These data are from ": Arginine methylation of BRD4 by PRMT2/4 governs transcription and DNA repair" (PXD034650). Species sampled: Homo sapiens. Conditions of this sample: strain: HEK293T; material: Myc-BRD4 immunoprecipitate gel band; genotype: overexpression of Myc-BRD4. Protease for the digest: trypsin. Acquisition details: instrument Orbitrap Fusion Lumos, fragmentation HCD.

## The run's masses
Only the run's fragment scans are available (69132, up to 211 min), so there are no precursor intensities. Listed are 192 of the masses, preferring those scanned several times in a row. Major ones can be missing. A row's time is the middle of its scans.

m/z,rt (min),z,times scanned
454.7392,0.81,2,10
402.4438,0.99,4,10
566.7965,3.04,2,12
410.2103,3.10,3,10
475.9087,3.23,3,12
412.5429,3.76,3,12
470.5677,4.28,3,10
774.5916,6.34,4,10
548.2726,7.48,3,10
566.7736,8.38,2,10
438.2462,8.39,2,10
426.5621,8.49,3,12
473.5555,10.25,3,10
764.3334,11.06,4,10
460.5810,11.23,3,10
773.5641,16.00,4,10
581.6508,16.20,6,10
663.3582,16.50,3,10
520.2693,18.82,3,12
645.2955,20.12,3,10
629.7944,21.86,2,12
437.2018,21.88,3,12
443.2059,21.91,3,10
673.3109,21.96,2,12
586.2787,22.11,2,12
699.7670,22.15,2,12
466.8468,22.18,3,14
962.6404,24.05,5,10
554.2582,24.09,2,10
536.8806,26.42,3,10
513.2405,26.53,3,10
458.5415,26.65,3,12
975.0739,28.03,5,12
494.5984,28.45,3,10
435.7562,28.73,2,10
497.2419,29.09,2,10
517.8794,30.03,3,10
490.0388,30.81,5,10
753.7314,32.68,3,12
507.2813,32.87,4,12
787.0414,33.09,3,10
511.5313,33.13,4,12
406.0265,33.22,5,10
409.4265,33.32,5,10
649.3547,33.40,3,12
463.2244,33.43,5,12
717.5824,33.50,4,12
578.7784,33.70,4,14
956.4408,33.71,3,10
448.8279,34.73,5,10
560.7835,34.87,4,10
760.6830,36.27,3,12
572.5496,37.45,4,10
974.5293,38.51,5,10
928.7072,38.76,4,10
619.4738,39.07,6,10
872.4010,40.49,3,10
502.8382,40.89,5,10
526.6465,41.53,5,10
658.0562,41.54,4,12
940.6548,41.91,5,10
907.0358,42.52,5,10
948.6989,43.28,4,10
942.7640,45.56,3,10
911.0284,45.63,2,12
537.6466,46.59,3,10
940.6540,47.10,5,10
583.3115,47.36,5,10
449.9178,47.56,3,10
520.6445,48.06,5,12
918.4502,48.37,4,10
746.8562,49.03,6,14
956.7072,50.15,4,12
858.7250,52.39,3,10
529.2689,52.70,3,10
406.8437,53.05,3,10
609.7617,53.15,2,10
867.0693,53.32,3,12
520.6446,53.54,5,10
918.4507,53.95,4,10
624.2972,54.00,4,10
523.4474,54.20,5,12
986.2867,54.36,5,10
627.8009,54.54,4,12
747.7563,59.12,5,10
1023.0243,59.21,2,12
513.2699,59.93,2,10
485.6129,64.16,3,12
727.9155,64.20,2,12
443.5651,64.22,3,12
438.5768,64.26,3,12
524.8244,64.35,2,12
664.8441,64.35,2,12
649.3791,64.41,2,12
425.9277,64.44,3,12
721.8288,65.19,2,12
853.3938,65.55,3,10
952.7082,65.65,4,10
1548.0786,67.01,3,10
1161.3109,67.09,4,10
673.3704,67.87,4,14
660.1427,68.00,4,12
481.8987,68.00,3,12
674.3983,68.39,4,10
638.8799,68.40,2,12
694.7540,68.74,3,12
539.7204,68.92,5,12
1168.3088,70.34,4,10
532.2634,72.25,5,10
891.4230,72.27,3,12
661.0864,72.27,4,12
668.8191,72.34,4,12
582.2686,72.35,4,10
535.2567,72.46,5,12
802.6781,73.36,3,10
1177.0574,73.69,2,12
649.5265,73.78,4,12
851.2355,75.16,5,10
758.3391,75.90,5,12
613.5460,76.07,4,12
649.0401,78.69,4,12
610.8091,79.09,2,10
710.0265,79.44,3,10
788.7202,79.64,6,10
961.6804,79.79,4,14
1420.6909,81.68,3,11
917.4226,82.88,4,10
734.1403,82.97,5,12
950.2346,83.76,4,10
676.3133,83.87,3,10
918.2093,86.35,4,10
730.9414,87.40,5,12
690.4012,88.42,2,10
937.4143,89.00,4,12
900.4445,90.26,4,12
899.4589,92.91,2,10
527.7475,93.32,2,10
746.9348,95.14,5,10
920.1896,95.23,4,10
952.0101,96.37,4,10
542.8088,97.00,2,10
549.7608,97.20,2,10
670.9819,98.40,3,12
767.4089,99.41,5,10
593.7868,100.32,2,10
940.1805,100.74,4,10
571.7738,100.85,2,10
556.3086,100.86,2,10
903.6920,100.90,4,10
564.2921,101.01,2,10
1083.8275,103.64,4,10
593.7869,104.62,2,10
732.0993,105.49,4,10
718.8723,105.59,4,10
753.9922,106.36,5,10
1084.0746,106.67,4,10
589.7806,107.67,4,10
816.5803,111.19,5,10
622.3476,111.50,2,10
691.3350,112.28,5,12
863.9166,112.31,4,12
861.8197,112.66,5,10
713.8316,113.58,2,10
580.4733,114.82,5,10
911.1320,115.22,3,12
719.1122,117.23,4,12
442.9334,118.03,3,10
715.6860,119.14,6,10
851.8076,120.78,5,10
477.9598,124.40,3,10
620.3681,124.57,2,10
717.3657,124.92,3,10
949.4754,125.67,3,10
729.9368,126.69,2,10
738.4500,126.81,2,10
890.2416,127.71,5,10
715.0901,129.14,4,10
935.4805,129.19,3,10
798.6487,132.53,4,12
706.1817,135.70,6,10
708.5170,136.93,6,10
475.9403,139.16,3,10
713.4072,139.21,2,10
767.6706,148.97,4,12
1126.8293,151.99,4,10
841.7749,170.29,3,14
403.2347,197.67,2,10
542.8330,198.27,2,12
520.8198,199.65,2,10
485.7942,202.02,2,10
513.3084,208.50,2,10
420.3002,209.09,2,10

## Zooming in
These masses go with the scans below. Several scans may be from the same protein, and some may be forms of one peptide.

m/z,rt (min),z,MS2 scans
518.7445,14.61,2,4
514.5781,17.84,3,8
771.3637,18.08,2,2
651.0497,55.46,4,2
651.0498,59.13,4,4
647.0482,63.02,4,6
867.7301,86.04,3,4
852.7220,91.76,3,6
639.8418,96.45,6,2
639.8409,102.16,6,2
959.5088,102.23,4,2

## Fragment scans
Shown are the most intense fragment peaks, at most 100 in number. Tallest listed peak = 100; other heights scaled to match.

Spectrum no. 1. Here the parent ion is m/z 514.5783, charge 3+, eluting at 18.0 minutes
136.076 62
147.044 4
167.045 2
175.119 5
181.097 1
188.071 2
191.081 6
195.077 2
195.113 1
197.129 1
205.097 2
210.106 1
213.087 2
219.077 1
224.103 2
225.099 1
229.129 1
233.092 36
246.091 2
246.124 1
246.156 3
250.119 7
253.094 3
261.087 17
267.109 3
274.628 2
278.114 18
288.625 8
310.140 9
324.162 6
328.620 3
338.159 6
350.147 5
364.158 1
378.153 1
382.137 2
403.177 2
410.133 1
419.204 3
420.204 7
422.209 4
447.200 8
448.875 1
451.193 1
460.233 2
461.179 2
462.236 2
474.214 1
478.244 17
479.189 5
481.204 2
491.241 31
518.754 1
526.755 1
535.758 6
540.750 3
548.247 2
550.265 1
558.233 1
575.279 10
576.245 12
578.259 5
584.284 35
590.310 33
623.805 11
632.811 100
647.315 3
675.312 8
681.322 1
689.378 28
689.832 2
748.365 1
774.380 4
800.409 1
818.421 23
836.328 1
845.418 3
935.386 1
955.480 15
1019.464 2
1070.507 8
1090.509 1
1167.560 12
Ion assignments:
136.076	imm Y
175.119	y1
195.113	int PP
213.087	int PD
225.099	int DH-CO
229.129	y2-NH3
246.156	y2
250.119	a2
253.094	int DH
261.087	b2-NH3
278.114	b2
310.140	int PPD
350.147	int PDH
422.209	y11^3
447.200	int PPDH
478.244	y8^2
526.755	y9-H2O^2
535.758	y9^2
575.279	y10-H2O^2
584.284	y10^2
623.805	y11-H2O^2
632.811	y11^2
681.322	y12-NH3^2
689.832	y12^2
800.409	y7-H2O
818.421	y7
955.480	y8
1019.464	b9-H2O
1070.507	y9
1167.560	y10
Ranking:
#1 YNPPDHDVVAM[+57.0215]AR (40%)
#2 YNPPDHD[+57.0215]VVAMAR (35%)
Source protein: Bromodomain-containing protein 2 (BRD2, P25440), if the peptide is right

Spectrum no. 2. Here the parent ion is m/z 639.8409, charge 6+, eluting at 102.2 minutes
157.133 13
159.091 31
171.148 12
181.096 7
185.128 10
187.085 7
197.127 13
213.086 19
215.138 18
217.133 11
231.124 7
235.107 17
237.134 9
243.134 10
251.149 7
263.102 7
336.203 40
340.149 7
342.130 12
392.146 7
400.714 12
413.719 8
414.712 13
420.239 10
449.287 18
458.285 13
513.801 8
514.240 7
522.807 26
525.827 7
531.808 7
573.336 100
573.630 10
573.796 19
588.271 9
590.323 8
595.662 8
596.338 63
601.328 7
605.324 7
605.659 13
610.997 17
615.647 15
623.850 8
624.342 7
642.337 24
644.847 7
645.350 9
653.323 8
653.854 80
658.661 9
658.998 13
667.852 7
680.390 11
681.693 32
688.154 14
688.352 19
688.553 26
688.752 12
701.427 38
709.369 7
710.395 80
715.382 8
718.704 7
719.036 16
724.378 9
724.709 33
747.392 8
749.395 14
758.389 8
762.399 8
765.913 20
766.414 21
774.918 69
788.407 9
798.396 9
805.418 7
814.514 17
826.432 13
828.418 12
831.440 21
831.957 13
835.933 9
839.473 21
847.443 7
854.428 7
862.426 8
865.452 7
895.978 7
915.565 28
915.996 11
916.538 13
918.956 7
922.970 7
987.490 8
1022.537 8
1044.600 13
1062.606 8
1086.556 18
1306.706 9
Ion assignments:
171.148	a2
197.127	int TL-H2O
213.086	int N[+0.9840]P
215.138	int TL
235.107	int DF-CO
237.134	int VH
243.134	int EI
251.149	int HI
263.102	int DF
336.203	b3
342.130	int N[+0.9840]PE
392.146	int DFE
449.287	b4
458.285	y8^2
513.801	y9-H2O^2
522.807	y9^2
573.336	y5
596.338	y10^2
644.847	y11-H2O^2
645.350	y11-H2O^2 13C
653.854	y11^2
681.693	b18^3
701.427	y6
710.395	y12^2
724.709	b19^3
762.399	b20^3
765.913	y13-H2O^2
766.414	y13-H2O^2 13C
774.918	y13^2
805.418	b21^3
814.514	y7
895.978	y15^2
915.565	y8
1044.600	y9
1086.556	b19^2
1306.706	y11
Ranking:
#1 VVHIIQAREPSLRDSN[+0.9840]PEEIEIDFETLKPSTLR via the M+1 peak (70%)
#2 VVHIIQ[+0.9840]AREPSLRDSNPEEIEIDFETLKPSTLR via the M+1 peak (15%)
Source protein: Bromodomain-containing protein 2 (BRD2, P25440)

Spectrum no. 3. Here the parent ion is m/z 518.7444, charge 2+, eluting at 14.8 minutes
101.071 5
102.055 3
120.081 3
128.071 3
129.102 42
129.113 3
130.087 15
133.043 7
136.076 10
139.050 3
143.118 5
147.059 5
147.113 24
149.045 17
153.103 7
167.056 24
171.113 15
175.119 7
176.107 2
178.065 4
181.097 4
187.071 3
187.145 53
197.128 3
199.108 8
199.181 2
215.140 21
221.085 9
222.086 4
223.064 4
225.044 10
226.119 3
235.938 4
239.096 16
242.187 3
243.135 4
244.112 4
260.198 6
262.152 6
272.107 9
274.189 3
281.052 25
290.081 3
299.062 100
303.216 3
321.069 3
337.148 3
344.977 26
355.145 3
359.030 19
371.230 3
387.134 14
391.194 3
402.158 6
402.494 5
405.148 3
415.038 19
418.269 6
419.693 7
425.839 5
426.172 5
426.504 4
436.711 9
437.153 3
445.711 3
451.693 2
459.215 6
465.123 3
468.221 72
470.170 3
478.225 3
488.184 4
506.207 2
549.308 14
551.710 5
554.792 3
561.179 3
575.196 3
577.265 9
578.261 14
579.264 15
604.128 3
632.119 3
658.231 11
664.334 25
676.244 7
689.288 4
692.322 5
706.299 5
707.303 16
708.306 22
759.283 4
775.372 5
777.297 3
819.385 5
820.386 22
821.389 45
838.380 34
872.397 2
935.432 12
Ion assignments:
101.071	a1
129.102	y1-H2O
130.087	y1-NH3
147.113	y1
226.119	b2
242.187	y2-H2O
260.198	y2
355.145	b3-H2O
418.269	y4
445.711	y8-H2O^2
470.170	b4-H2O
488.184	b4
549.308	y5
658.231	b6-H2O
664.334	y6
676.244	b6
759.283	b7-H2O
777.297	b7
Ranking:
#1 QPM[+15.9949]DMGTIK (90%)
Source protein: Bromodomain-containing protein 2 (BRD2, P25440)

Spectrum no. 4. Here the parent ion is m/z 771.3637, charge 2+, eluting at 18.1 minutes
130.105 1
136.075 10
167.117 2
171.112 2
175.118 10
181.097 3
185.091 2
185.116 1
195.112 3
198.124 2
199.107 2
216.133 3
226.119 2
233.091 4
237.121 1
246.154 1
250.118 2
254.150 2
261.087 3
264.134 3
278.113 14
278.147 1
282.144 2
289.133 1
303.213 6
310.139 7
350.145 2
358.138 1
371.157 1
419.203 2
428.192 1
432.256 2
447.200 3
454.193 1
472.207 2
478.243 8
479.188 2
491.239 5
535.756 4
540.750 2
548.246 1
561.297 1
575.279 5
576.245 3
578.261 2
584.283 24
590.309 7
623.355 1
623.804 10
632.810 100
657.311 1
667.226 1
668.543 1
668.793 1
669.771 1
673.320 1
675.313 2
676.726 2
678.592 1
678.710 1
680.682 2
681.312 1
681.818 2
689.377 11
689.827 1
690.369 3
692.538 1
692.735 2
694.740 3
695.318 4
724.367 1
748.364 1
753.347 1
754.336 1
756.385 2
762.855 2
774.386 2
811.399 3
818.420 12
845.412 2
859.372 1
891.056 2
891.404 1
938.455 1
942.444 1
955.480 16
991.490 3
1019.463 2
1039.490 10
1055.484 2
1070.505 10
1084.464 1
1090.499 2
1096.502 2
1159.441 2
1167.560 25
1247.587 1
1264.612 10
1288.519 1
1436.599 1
Ion assignments:
136.075	imm Y
167.117	int PP-CO
171.112	int VA
175.118	y1
195.112	int PP
246.154	y2
250.118	a2
261.087	b2-NH3
278.113	b2
310.139	int PPD
350.145	int PDH
358.138	b3-NH3
447.200	int PPDH
478.243	y8^2
535.756	y9^2
575.279	y10-H2O^2
584.283	y10^2
623.804	y11-H2O^2
632.810	y11^2
681.312	y12-NH3^2
681.818	y12-NH3^2 13C
689.827	y12^2
762.855	parent-NH3^2
818.420	y7
938.455	y8-NH3
955.480	y8
1019.463	b9-H2O
1070.505	y9
1090.499	b10-H2O
1167.560	y10
1247.587	y11-NH3
1264.612	y11
Ranking:
#1 YNPPDHDVVAM[+57.0215]AR (60%)
#2 YNPPDHD[+57.0215]VVAMAR (15%)
Source protein: Bromodomain-containing protein 2 (BRD2, P25440), if the peptide is right

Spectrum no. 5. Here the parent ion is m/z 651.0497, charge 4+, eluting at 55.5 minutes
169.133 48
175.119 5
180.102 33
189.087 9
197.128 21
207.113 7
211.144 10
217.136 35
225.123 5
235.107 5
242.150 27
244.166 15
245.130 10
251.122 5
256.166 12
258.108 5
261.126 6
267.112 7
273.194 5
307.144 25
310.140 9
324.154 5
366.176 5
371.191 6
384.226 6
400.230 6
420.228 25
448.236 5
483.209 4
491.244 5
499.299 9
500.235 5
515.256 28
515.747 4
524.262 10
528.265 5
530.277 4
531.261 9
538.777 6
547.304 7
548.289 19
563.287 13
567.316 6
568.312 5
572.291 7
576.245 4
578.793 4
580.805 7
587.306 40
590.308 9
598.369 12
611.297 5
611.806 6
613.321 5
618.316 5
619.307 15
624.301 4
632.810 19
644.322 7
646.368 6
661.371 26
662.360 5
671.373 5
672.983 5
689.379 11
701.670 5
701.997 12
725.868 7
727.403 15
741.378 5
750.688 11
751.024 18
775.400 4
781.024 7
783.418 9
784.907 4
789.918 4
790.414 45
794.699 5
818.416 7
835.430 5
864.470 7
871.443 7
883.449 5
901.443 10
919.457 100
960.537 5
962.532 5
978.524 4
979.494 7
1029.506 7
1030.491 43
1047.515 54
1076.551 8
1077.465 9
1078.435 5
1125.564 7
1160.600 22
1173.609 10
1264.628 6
Ion assignments:
175.119	y1
197.128	b2-CH4SO
261.126	b2
448.236	y4
530.277	y5-NH3
547.304	y5
624.301	y11-NH3^2
632.810	y11^2
646.368	y6
781.024	y19^3
818.416	y7
1077.465	b17^2
1264.628	y11
Ranking:
#1 LM[+15.9949]FSNC[+57.0215]YKYNPPDHD[+57.0215]VVAMAR (35%)
Source protein: Bromodomain-containing protein 2 (BRD2, P25440), if the peptide is right

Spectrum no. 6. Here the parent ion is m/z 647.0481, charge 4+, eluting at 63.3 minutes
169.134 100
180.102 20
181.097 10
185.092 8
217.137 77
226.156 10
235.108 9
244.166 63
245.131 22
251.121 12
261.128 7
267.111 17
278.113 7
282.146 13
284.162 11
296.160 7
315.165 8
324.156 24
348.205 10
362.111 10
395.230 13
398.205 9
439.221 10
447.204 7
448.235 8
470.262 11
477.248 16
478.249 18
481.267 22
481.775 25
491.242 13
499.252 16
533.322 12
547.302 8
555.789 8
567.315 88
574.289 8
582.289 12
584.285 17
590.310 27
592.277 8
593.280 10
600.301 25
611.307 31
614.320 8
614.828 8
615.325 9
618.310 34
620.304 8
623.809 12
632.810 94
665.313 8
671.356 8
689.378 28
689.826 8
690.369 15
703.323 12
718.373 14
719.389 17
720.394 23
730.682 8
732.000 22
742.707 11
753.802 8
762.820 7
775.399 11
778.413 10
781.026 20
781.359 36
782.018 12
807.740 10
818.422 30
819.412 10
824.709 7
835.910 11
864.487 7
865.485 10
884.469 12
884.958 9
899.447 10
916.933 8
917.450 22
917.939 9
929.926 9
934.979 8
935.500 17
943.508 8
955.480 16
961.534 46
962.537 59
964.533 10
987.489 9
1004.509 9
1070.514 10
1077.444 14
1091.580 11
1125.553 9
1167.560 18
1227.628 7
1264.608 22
Ion assignments:
217.137	a2
245.131	b2
362.111	int SNC[+57.0215]
448.235	y4
478.249	y8^2
547.302	y5
584.285	y10^2
593.280	b5
623.809	y11-H2O^2
632.810	y11^2
689.826	y12^2
732.000	y18^3
781.026	y19^3
781.359	y19^3 13C
818.422	y7
824.709	y20^3
916.933	y15^2
955.480	y8
1070.514	y9
1167.560	y10
1264.608	y11
Ranking:
#1 LMFSNC[+57.0215]YKYNPPDHD[+57.0215]VVAMAR (70%)
Source protein: Bromodomain-containing protein 2 (BRD2, P25440), if the peptide is right

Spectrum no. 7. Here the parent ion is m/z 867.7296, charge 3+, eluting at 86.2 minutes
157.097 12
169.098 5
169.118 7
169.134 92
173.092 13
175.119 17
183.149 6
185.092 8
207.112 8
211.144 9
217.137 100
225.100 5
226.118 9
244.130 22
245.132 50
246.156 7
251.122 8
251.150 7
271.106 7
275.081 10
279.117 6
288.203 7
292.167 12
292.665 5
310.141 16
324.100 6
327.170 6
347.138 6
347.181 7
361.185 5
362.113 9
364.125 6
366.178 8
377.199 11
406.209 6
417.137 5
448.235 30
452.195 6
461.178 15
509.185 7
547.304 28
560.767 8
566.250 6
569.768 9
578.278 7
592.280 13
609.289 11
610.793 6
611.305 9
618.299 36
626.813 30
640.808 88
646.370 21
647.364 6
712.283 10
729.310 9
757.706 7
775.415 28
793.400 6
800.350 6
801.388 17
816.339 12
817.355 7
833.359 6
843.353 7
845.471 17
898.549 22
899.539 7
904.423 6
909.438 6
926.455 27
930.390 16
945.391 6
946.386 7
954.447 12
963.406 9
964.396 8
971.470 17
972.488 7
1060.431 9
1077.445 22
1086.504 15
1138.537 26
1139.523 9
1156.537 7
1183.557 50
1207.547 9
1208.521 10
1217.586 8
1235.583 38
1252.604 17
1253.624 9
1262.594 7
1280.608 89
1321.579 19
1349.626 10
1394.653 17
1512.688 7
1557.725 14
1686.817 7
Ion assignments:
175.119	y1
217.137	a2
245.132	b2
246.156	y2
310.141	int PPD
362.113	int SNC[+57.0215]
406.209	int KYN
452.195	int C[+57.0215]YK
509.185	int FSNC[+57.0215]
592.280	y10^2
640.808	y11^2
954.447	y8-NH3
971.470	y8
1086.504	y9
1183.557	y10
1207.547	b9
1262.594	y11-H2O
1280.608	y11
1321.579	b10
1394.653	y12
1557.725	y13
Ranking:
#1 LMFSNC[+57.0215]YKYNPPDH[+57.0215]DVVAM[+15.9949]AR (15%)
#2 LMFSNC[+57.0215]YKYNPPDHD[+57.0215]VVAM[+15.9949]AR (15%)
#3 LMFSNC[+57.0215]YKYNPP[+15.9949]DH[+57.0215]DVVAMAR (5%)
Source protein: Bromodomain-containing protein 2 (BRD2, P25440), if the peptide is right

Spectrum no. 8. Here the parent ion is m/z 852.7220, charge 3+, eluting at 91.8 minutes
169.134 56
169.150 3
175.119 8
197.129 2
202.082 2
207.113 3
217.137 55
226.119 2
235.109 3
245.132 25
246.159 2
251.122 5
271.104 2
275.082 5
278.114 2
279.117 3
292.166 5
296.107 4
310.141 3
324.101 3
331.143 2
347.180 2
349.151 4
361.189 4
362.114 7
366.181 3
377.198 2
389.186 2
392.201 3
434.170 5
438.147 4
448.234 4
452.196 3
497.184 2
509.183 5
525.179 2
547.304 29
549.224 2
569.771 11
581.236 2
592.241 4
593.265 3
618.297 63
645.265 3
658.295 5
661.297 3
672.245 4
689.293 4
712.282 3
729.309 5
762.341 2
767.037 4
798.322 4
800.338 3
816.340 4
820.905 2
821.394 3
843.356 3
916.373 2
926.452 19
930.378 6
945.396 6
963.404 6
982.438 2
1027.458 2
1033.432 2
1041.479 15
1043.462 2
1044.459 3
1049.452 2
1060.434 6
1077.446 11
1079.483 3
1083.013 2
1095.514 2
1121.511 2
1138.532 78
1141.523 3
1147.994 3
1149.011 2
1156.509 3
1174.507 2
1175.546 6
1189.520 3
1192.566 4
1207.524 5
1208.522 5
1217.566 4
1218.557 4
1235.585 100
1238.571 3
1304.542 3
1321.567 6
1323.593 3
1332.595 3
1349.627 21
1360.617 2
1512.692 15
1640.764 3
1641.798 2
Ion assignments: none made
Ranking: unknown

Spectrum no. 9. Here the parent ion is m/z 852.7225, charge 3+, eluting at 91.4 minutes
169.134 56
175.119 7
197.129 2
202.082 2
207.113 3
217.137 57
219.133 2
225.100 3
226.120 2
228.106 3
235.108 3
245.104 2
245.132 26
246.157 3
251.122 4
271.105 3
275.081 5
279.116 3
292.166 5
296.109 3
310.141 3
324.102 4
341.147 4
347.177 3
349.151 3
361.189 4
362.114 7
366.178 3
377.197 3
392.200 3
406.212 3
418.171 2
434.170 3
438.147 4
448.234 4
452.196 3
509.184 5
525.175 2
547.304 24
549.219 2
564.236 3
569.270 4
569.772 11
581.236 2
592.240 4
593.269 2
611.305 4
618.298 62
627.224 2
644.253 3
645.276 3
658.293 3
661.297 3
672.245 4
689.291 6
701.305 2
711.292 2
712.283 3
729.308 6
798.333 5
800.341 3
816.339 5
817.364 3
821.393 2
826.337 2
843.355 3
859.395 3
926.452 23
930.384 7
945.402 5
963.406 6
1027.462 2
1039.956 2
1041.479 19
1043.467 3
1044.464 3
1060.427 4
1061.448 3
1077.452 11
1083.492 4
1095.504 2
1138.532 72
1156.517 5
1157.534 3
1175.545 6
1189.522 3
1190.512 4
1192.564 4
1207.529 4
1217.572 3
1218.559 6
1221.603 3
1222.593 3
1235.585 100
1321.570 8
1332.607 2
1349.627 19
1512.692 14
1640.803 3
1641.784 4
Ion assignments: none made
Ranking: unidentified

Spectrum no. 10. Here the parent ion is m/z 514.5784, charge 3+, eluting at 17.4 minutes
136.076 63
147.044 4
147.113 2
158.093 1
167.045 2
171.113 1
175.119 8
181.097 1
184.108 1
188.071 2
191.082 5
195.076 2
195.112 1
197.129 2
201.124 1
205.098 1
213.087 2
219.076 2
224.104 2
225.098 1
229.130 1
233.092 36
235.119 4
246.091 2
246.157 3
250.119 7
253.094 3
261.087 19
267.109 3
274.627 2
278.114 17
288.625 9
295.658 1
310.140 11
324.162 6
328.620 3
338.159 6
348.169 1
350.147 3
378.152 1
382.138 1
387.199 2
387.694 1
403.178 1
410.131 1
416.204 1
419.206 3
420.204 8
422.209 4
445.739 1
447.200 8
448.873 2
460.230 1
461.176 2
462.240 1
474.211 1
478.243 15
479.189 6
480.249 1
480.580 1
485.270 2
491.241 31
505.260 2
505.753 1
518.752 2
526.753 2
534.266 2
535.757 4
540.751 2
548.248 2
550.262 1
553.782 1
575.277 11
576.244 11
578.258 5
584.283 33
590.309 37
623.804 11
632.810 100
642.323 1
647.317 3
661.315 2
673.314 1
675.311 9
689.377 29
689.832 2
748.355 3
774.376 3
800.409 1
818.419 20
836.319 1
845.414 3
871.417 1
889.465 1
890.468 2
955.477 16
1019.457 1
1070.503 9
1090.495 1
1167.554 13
Ion assignments:
136.076	imm Y
158.093	y1-NH3
171.113	int VA
175.119	y1
195.112	int PP
213.087	int PD
225.098	int DH-CO
229.130	y2-NH3
246.157	y2
250.119	a2
253.094	int DH
261.087	b2-NH3
278.114	b2
310.140	int PPD
350.147	int PDH
422.209	y11^3
447.200	int PPDH
478.243	y8^2
505.260	y4
526.753	y9-H2O^2
535.757	y9^2
575.277	y10-H2O^2
584.283	y10^2
623.804	y11-H2O^2
632.810	y11^2
689.832	y12^2
800.409	y7-H2O
818.419	y7
955.477	y8
1019.457	b9-H2O
1070.503	y9
1090.495	b10-H2O
1167.554	y10
Ranking:
#1 YNPPDHDVVAM[+57.0215]AR (70%)
#2 YNPPDHD[+57.0215]VVAMAR (5%)
Source protein: Bromodomain-containing protein 2 (BRD2, P25440), if the peptide is right

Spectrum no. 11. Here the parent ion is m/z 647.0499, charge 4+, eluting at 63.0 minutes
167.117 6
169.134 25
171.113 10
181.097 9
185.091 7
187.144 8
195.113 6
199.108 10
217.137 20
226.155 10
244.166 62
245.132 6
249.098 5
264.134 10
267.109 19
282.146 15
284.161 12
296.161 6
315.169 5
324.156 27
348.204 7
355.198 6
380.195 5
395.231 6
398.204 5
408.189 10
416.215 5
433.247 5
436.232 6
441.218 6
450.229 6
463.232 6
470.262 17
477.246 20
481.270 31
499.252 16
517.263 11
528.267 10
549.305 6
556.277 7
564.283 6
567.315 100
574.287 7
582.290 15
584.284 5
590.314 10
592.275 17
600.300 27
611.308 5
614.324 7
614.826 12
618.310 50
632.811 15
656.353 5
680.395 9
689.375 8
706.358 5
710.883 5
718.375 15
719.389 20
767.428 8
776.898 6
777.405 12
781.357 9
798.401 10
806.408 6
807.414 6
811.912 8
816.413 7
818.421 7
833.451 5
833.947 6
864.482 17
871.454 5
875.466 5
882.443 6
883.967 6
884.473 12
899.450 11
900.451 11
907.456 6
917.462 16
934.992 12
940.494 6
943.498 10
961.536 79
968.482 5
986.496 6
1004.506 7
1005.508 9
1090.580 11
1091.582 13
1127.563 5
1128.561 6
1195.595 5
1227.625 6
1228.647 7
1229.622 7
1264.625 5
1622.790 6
Ion assignments:
217.137	a2
245.132	b2
584.284	y10^2
632.811	y11^2
818.421	y7
1264.625	y11
Ranking:
#1 LMFSNC[+57.0215]YKYNPPDHD[+57.0215]VVAMAR (20%)
#2 LMFSNC[+57.0215]YKYNPPDHDVVAM[+57.0215]AR (20%)
Source protein: Bromodomain-containing protein 2 (BRD2, P25440), if the peptide is right

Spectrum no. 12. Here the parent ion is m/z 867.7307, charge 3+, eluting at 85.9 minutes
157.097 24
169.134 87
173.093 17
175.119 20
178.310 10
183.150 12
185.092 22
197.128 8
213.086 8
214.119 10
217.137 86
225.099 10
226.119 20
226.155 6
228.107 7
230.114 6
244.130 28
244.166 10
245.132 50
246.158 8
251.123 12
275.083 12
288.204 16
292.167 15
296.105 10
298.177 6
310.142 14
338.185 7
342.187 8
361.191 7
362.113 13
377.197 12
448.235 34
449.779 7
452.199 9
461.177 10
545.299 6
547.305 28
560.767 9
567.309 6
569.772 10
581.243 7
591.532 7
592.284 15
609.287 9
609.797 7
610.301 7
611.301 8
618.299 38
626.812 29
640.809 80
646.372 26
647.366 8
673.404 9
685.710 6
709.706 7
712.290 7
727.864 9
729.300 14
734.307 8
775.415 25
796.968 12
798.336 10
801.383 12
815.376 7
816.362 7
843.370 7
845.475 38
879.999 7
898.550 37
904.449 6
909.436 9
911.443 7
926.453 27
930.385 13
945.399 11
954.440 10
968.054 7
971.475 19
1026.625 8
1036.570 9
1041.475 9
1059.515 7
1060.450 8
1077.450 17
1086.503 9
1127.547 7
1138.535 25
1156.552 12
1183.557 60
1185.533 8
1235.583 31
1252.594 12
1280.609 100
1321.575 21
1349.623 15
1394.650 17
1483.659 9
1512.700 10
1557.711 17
Ion assignments:
175.119	y1
217.137	a2
245.132	b2
246.158	y2
310.142	int PPD
362.113	int SNC[+57.0215]
452.199	int C[+57.0215]YK
592.284	y10^2
640.809	y11^2
954.440	y8-NH3
971.475	y8
1086.503	y9
1183.557	y10
1280.609	y11
1321.575	b10
1394.650	y12
1557.711	y13
Ranking:
#1 LMFSNC[+57.0215]YKYNPPDH[+57.0215]DVVAM[+15.9949]AR (15%)
#2 LMFSNC[+57.0215]YKYNPPDHD[+57.0215]VVAM[+15.9949]AR (15%)
#3 LMFSNC[+57.0215]YKYNPP[+15.9949]DH[+57.0215]DVVAMAR (5%)
Source protein: Bromodomain-containing protein 2 (BRD2, P25440), if the peptide is right

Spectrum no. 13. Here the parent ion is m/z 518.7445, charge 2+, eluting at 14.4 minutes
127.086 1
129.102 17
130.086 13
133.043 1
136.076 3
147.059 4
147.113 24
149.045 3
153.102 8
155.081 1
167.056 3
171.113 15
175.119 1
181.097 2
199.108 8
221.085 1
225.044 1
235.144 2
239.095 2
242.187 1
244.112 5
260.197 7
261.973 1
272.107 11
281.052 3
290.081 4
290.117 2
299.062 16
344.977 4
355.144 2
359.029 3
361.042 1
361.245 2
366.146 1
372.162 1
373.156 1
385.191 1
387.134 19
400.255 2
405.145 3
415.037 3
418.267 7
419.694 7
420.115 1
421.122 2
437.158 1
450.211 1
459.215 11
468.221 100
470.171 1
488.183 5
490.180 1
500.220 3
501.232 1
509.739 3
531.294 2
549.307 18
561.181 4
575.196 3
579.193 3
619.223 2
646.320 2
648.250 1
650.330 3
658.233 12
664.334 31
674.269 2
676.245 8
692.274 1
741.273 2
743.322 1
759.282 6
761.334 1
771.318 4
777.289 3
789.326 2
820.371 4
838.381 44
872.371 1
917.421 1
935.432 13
The same precursor as scan 3 and at about the same time. Recurring here: scan 3's b4, b6, b7, y1, y2, y4, y5 and y6.
Ion assignments:
129.102	y1-H2O
130.086	y1-NH3
147.113	y1
242.187	y2-H2O
260.197	y2
272.107	int MGT-H2O
290.117	int MGT
355.144	b3-H2O
361.245	y3
373.156	b3
400.255	y4-H2O
405.145	int DMGT
418.267	y4
470.171	b4-H2O
488.183	b4
509.739	parent-H2O^2
531.294	y5-H2O
549.307	y5
619.223	b5
646.320	y6-H2O
648.250	a6
658.233	b6-H2O
664.334	y6
676.245	b6
759.282	b7-H2O
777.289	b7
872.371	b8-H2O
Ranking:
#1 QPM[+15.9949]DMGTIK (99%)
Source protein: Bromodomain-containing protein 2 (BRD2, P25440)

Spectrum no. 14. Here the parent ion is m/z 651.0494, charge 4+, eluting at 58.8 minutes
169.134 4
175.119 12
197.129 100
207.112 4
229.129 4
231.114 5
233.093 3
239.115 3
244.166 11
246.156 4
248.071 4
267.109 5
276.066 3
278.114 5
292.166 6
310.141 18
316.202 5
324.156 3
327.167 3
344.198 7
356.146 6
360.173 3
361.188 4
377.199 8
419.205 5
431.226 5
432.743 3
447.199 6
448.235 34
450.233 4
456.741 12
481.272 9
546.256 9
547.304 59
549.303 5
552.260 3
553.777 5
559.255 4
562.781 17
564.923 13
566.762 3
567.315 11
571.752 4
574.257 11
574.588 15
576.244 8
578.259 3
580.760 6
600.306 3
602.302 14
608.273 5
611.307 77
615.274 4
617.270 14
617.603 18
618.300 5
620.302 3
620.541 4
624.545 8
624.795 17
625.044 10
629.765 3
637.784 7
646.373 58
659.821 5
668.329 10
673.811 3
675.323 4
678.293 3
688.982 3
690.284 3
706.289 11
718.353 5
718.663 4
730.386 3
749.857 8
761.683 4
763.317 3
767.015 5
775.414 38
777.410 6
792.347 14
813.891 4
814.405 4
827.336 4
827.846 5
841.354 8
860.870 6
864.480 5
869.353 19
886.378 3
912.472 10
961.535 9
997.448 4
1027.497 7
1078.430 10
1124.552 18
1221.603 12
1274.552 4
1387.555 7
Ion assignments: none made
Ranking: not identified

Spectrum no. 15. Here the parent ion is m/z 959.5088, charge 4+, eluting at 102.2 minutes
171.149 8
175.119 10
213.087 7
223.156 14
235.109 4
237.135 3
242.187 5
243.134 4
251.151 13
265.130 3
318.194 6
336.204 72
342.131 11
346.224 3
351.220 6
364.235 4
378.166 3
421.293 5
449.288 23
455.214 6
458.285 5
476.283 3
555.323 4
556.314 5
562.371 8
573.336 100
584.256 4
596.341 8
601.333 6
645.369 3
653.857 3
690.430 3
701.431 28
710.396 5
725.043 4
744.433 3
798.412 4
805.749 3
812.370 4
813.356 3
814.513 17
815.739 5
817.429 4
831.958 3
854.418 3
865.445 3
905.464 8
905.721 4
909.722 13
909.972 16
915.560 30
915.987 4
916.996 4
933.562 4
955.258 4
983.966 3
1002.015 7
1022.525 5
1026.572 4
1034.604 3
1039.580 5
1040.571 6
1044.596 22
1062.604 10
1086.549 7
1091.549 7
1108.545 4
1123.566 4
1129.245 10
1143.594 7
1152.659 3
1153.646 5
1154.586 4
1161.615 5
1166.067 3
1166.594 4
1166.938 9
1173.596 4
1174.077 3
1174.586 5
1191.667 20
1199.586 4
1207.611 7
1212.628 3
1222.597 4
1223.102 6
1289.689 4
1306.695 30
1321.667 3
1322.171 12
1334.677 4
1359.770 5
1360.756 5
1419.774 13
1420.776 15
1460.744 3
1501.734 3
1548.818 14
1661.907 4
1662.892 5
Ion assignments:
171.149	a2
175.119	y1
213.087	int N[+0.9840]P
223.156	int HI-CO
237.135	int VH
242.187	int LK
243.134	int EI
251.151	int HI
318.194	b3-H2O
336.204	b3
342.131	int N[+0.9840]PE
351.220	y6^2
364.235	int HII
378.166	int FET
421.293	a4
449.288	b4
458.285	y8^2
476.283	y4
555.323	y5-H2O
556.314	y5-NH3
562.371	b5
573.336	y5
596.341	y10^2
653.857	y11^2
690.430	b6
701.431	y6
710.396	y12^2
744.433	b7-NH3
814.513	y7
915.560	y8
1044.596	y9
1086.549	b19^2
1166.594	y30^3
1166.938	y30^3 13C
1191.667	y10
1207.611	b21^2
1289.689	y11-NH3
1306.695	y11
1321.667	b23^2
1322.171	b23^2 13C
1419.774	y12
1420.776	y12 13C
1501.734	b26-NH3^2
1548.818	y13
1661.907	y14
Ranking:
#1 VVHIIQAREPSLRDSN[+0.9840]PEEIEIDFETLKPSTLR via the M+2 peak (85%)
Source protein: Bromodomain-containing protein 2 (BRD2, P25440)

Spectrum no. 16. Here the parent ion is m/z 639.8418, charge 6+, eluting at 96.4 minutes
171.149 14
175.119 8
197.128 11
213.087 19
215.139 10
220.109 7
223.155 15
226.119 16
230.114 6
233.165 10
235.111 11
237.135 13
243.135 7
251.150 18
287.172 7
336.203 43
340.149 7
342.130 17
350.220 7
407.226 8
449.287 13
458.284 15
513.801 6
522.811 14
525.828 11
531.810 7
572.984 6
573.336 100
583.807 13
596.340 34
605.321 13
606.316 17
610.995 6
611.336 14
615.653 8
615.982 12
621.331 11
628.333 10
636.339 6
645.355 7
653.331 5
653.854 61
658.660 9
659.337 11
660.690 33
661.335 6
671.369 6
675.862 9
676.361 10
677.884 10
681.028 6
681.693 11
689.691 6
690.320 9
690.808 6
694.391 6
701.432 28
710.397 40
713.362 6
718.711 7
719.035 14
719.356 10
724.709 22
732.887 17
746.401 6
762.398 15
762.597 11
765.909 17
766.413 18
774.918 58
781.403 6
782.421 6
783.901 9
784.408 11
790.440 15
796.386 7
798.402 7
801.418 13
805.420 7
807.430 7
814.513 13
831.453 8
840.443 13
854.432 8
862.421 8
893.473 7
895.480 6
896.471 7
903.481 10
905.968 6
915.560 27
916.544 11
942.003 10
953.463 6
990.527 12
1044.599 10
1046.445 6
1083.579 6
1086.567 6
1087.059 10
Ion assignments:
171.149	a2
175.119	y1
197.128	int TL-H2O
213.087	int N[+0.9840]P
215.139	int TL
223.155	int HI-CO
237.135	int VH
243.135	int EI
251.150	int HI
287.172	y5^2
336.203	b3
342.130	int N[+0.9840]PE
350.220	int VHI
449.287	b4
458.284	y8^2
513.801	y9-H2O^2
522.811	y9^2
573.336	y5
583.807	y30^6
596.340	y10^2
653.854	y11^2
681.693	b18^3
701.432	y6
710.397	y12^2
724.709	b19^3
762.398	b20^3
765.909	y13-H2O^2
766.413	y13-H2O^2 13C
774.918	y13^2
805.420	b21^3
814.513	y7
831.453	y14^2
915.560	y8
1044.599	y9
Ranking:
#1 VVHIIQAREPSLRDSN[+0.9840]PEEIEIDFETLKPSTLR via the M+1 peak (70%)
#2 VVHIIQ[+0.9840]AREPSLRDSNPEEIEIDFETLKPSTLR via the M+1 peak (20%)
Source protein: Bromodomain-containing protein 2 (BRD2, P25440)

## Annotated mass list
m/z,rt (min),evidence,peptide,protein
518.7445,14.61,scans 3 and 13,QPM[+15.9949]DMGTIK,BRD2
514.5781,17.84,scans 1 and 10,YNPPDHDVVAM[+57.0215]AR (uncertain),"BRD2, if the peptide is right"
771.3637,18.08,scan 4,YNPPDHDVVAM[+57.0215]AR (uncertain),"BRD2, if the peptide is right"
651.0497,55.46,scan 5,LM[+15.9949]FSNC[+57.0215]YKYNPPDHD[+57.0215]VVAMAR (only a guess),"BRD2, if the peptide is right"
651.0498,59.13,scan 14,unassigned,-
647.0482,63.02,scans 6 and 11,LMFSNC[+57.0215]YKYNPPDHD[+57.0215]VVAMAR (uncertain),"BRD2, if the peptide is right"
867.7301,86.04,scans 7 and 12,LMFSNC[+57.0215]YKYNPPDH[+57.0215]DVVAM[+15.9949]AR (only a guess),"BRD2, if the peptide is right"
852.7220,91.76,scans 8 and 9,unassigned,-
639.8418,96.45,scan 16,VVHIIQAREPSLRDSN[+0.9840]PEEIEIDFETLKPSTLR via the M+1 peak (uncertain),BRD2
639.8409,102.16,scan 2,VVHIIQAREPSLRDSN[+0.9840]PEEIEIDFETLKPSTLR via the M+1 peak (uncertain),BRD2
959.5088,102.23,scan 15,VVHIIQAREPSLRDSN[+0.9840]PEEIEIDFETLKPSTLR via the M+2 peak,BRD2

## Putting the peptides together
- Scans 2, 3, 13, 15 and 16: 2 peptides of Bromodomain-containing protein 2 (BRD2, P25440). These scans cover residues 119-127 and 665-697 of its 801 residues. Scans 1, 4, 5, 6, 7, 10, 11 and 12 may belong here too.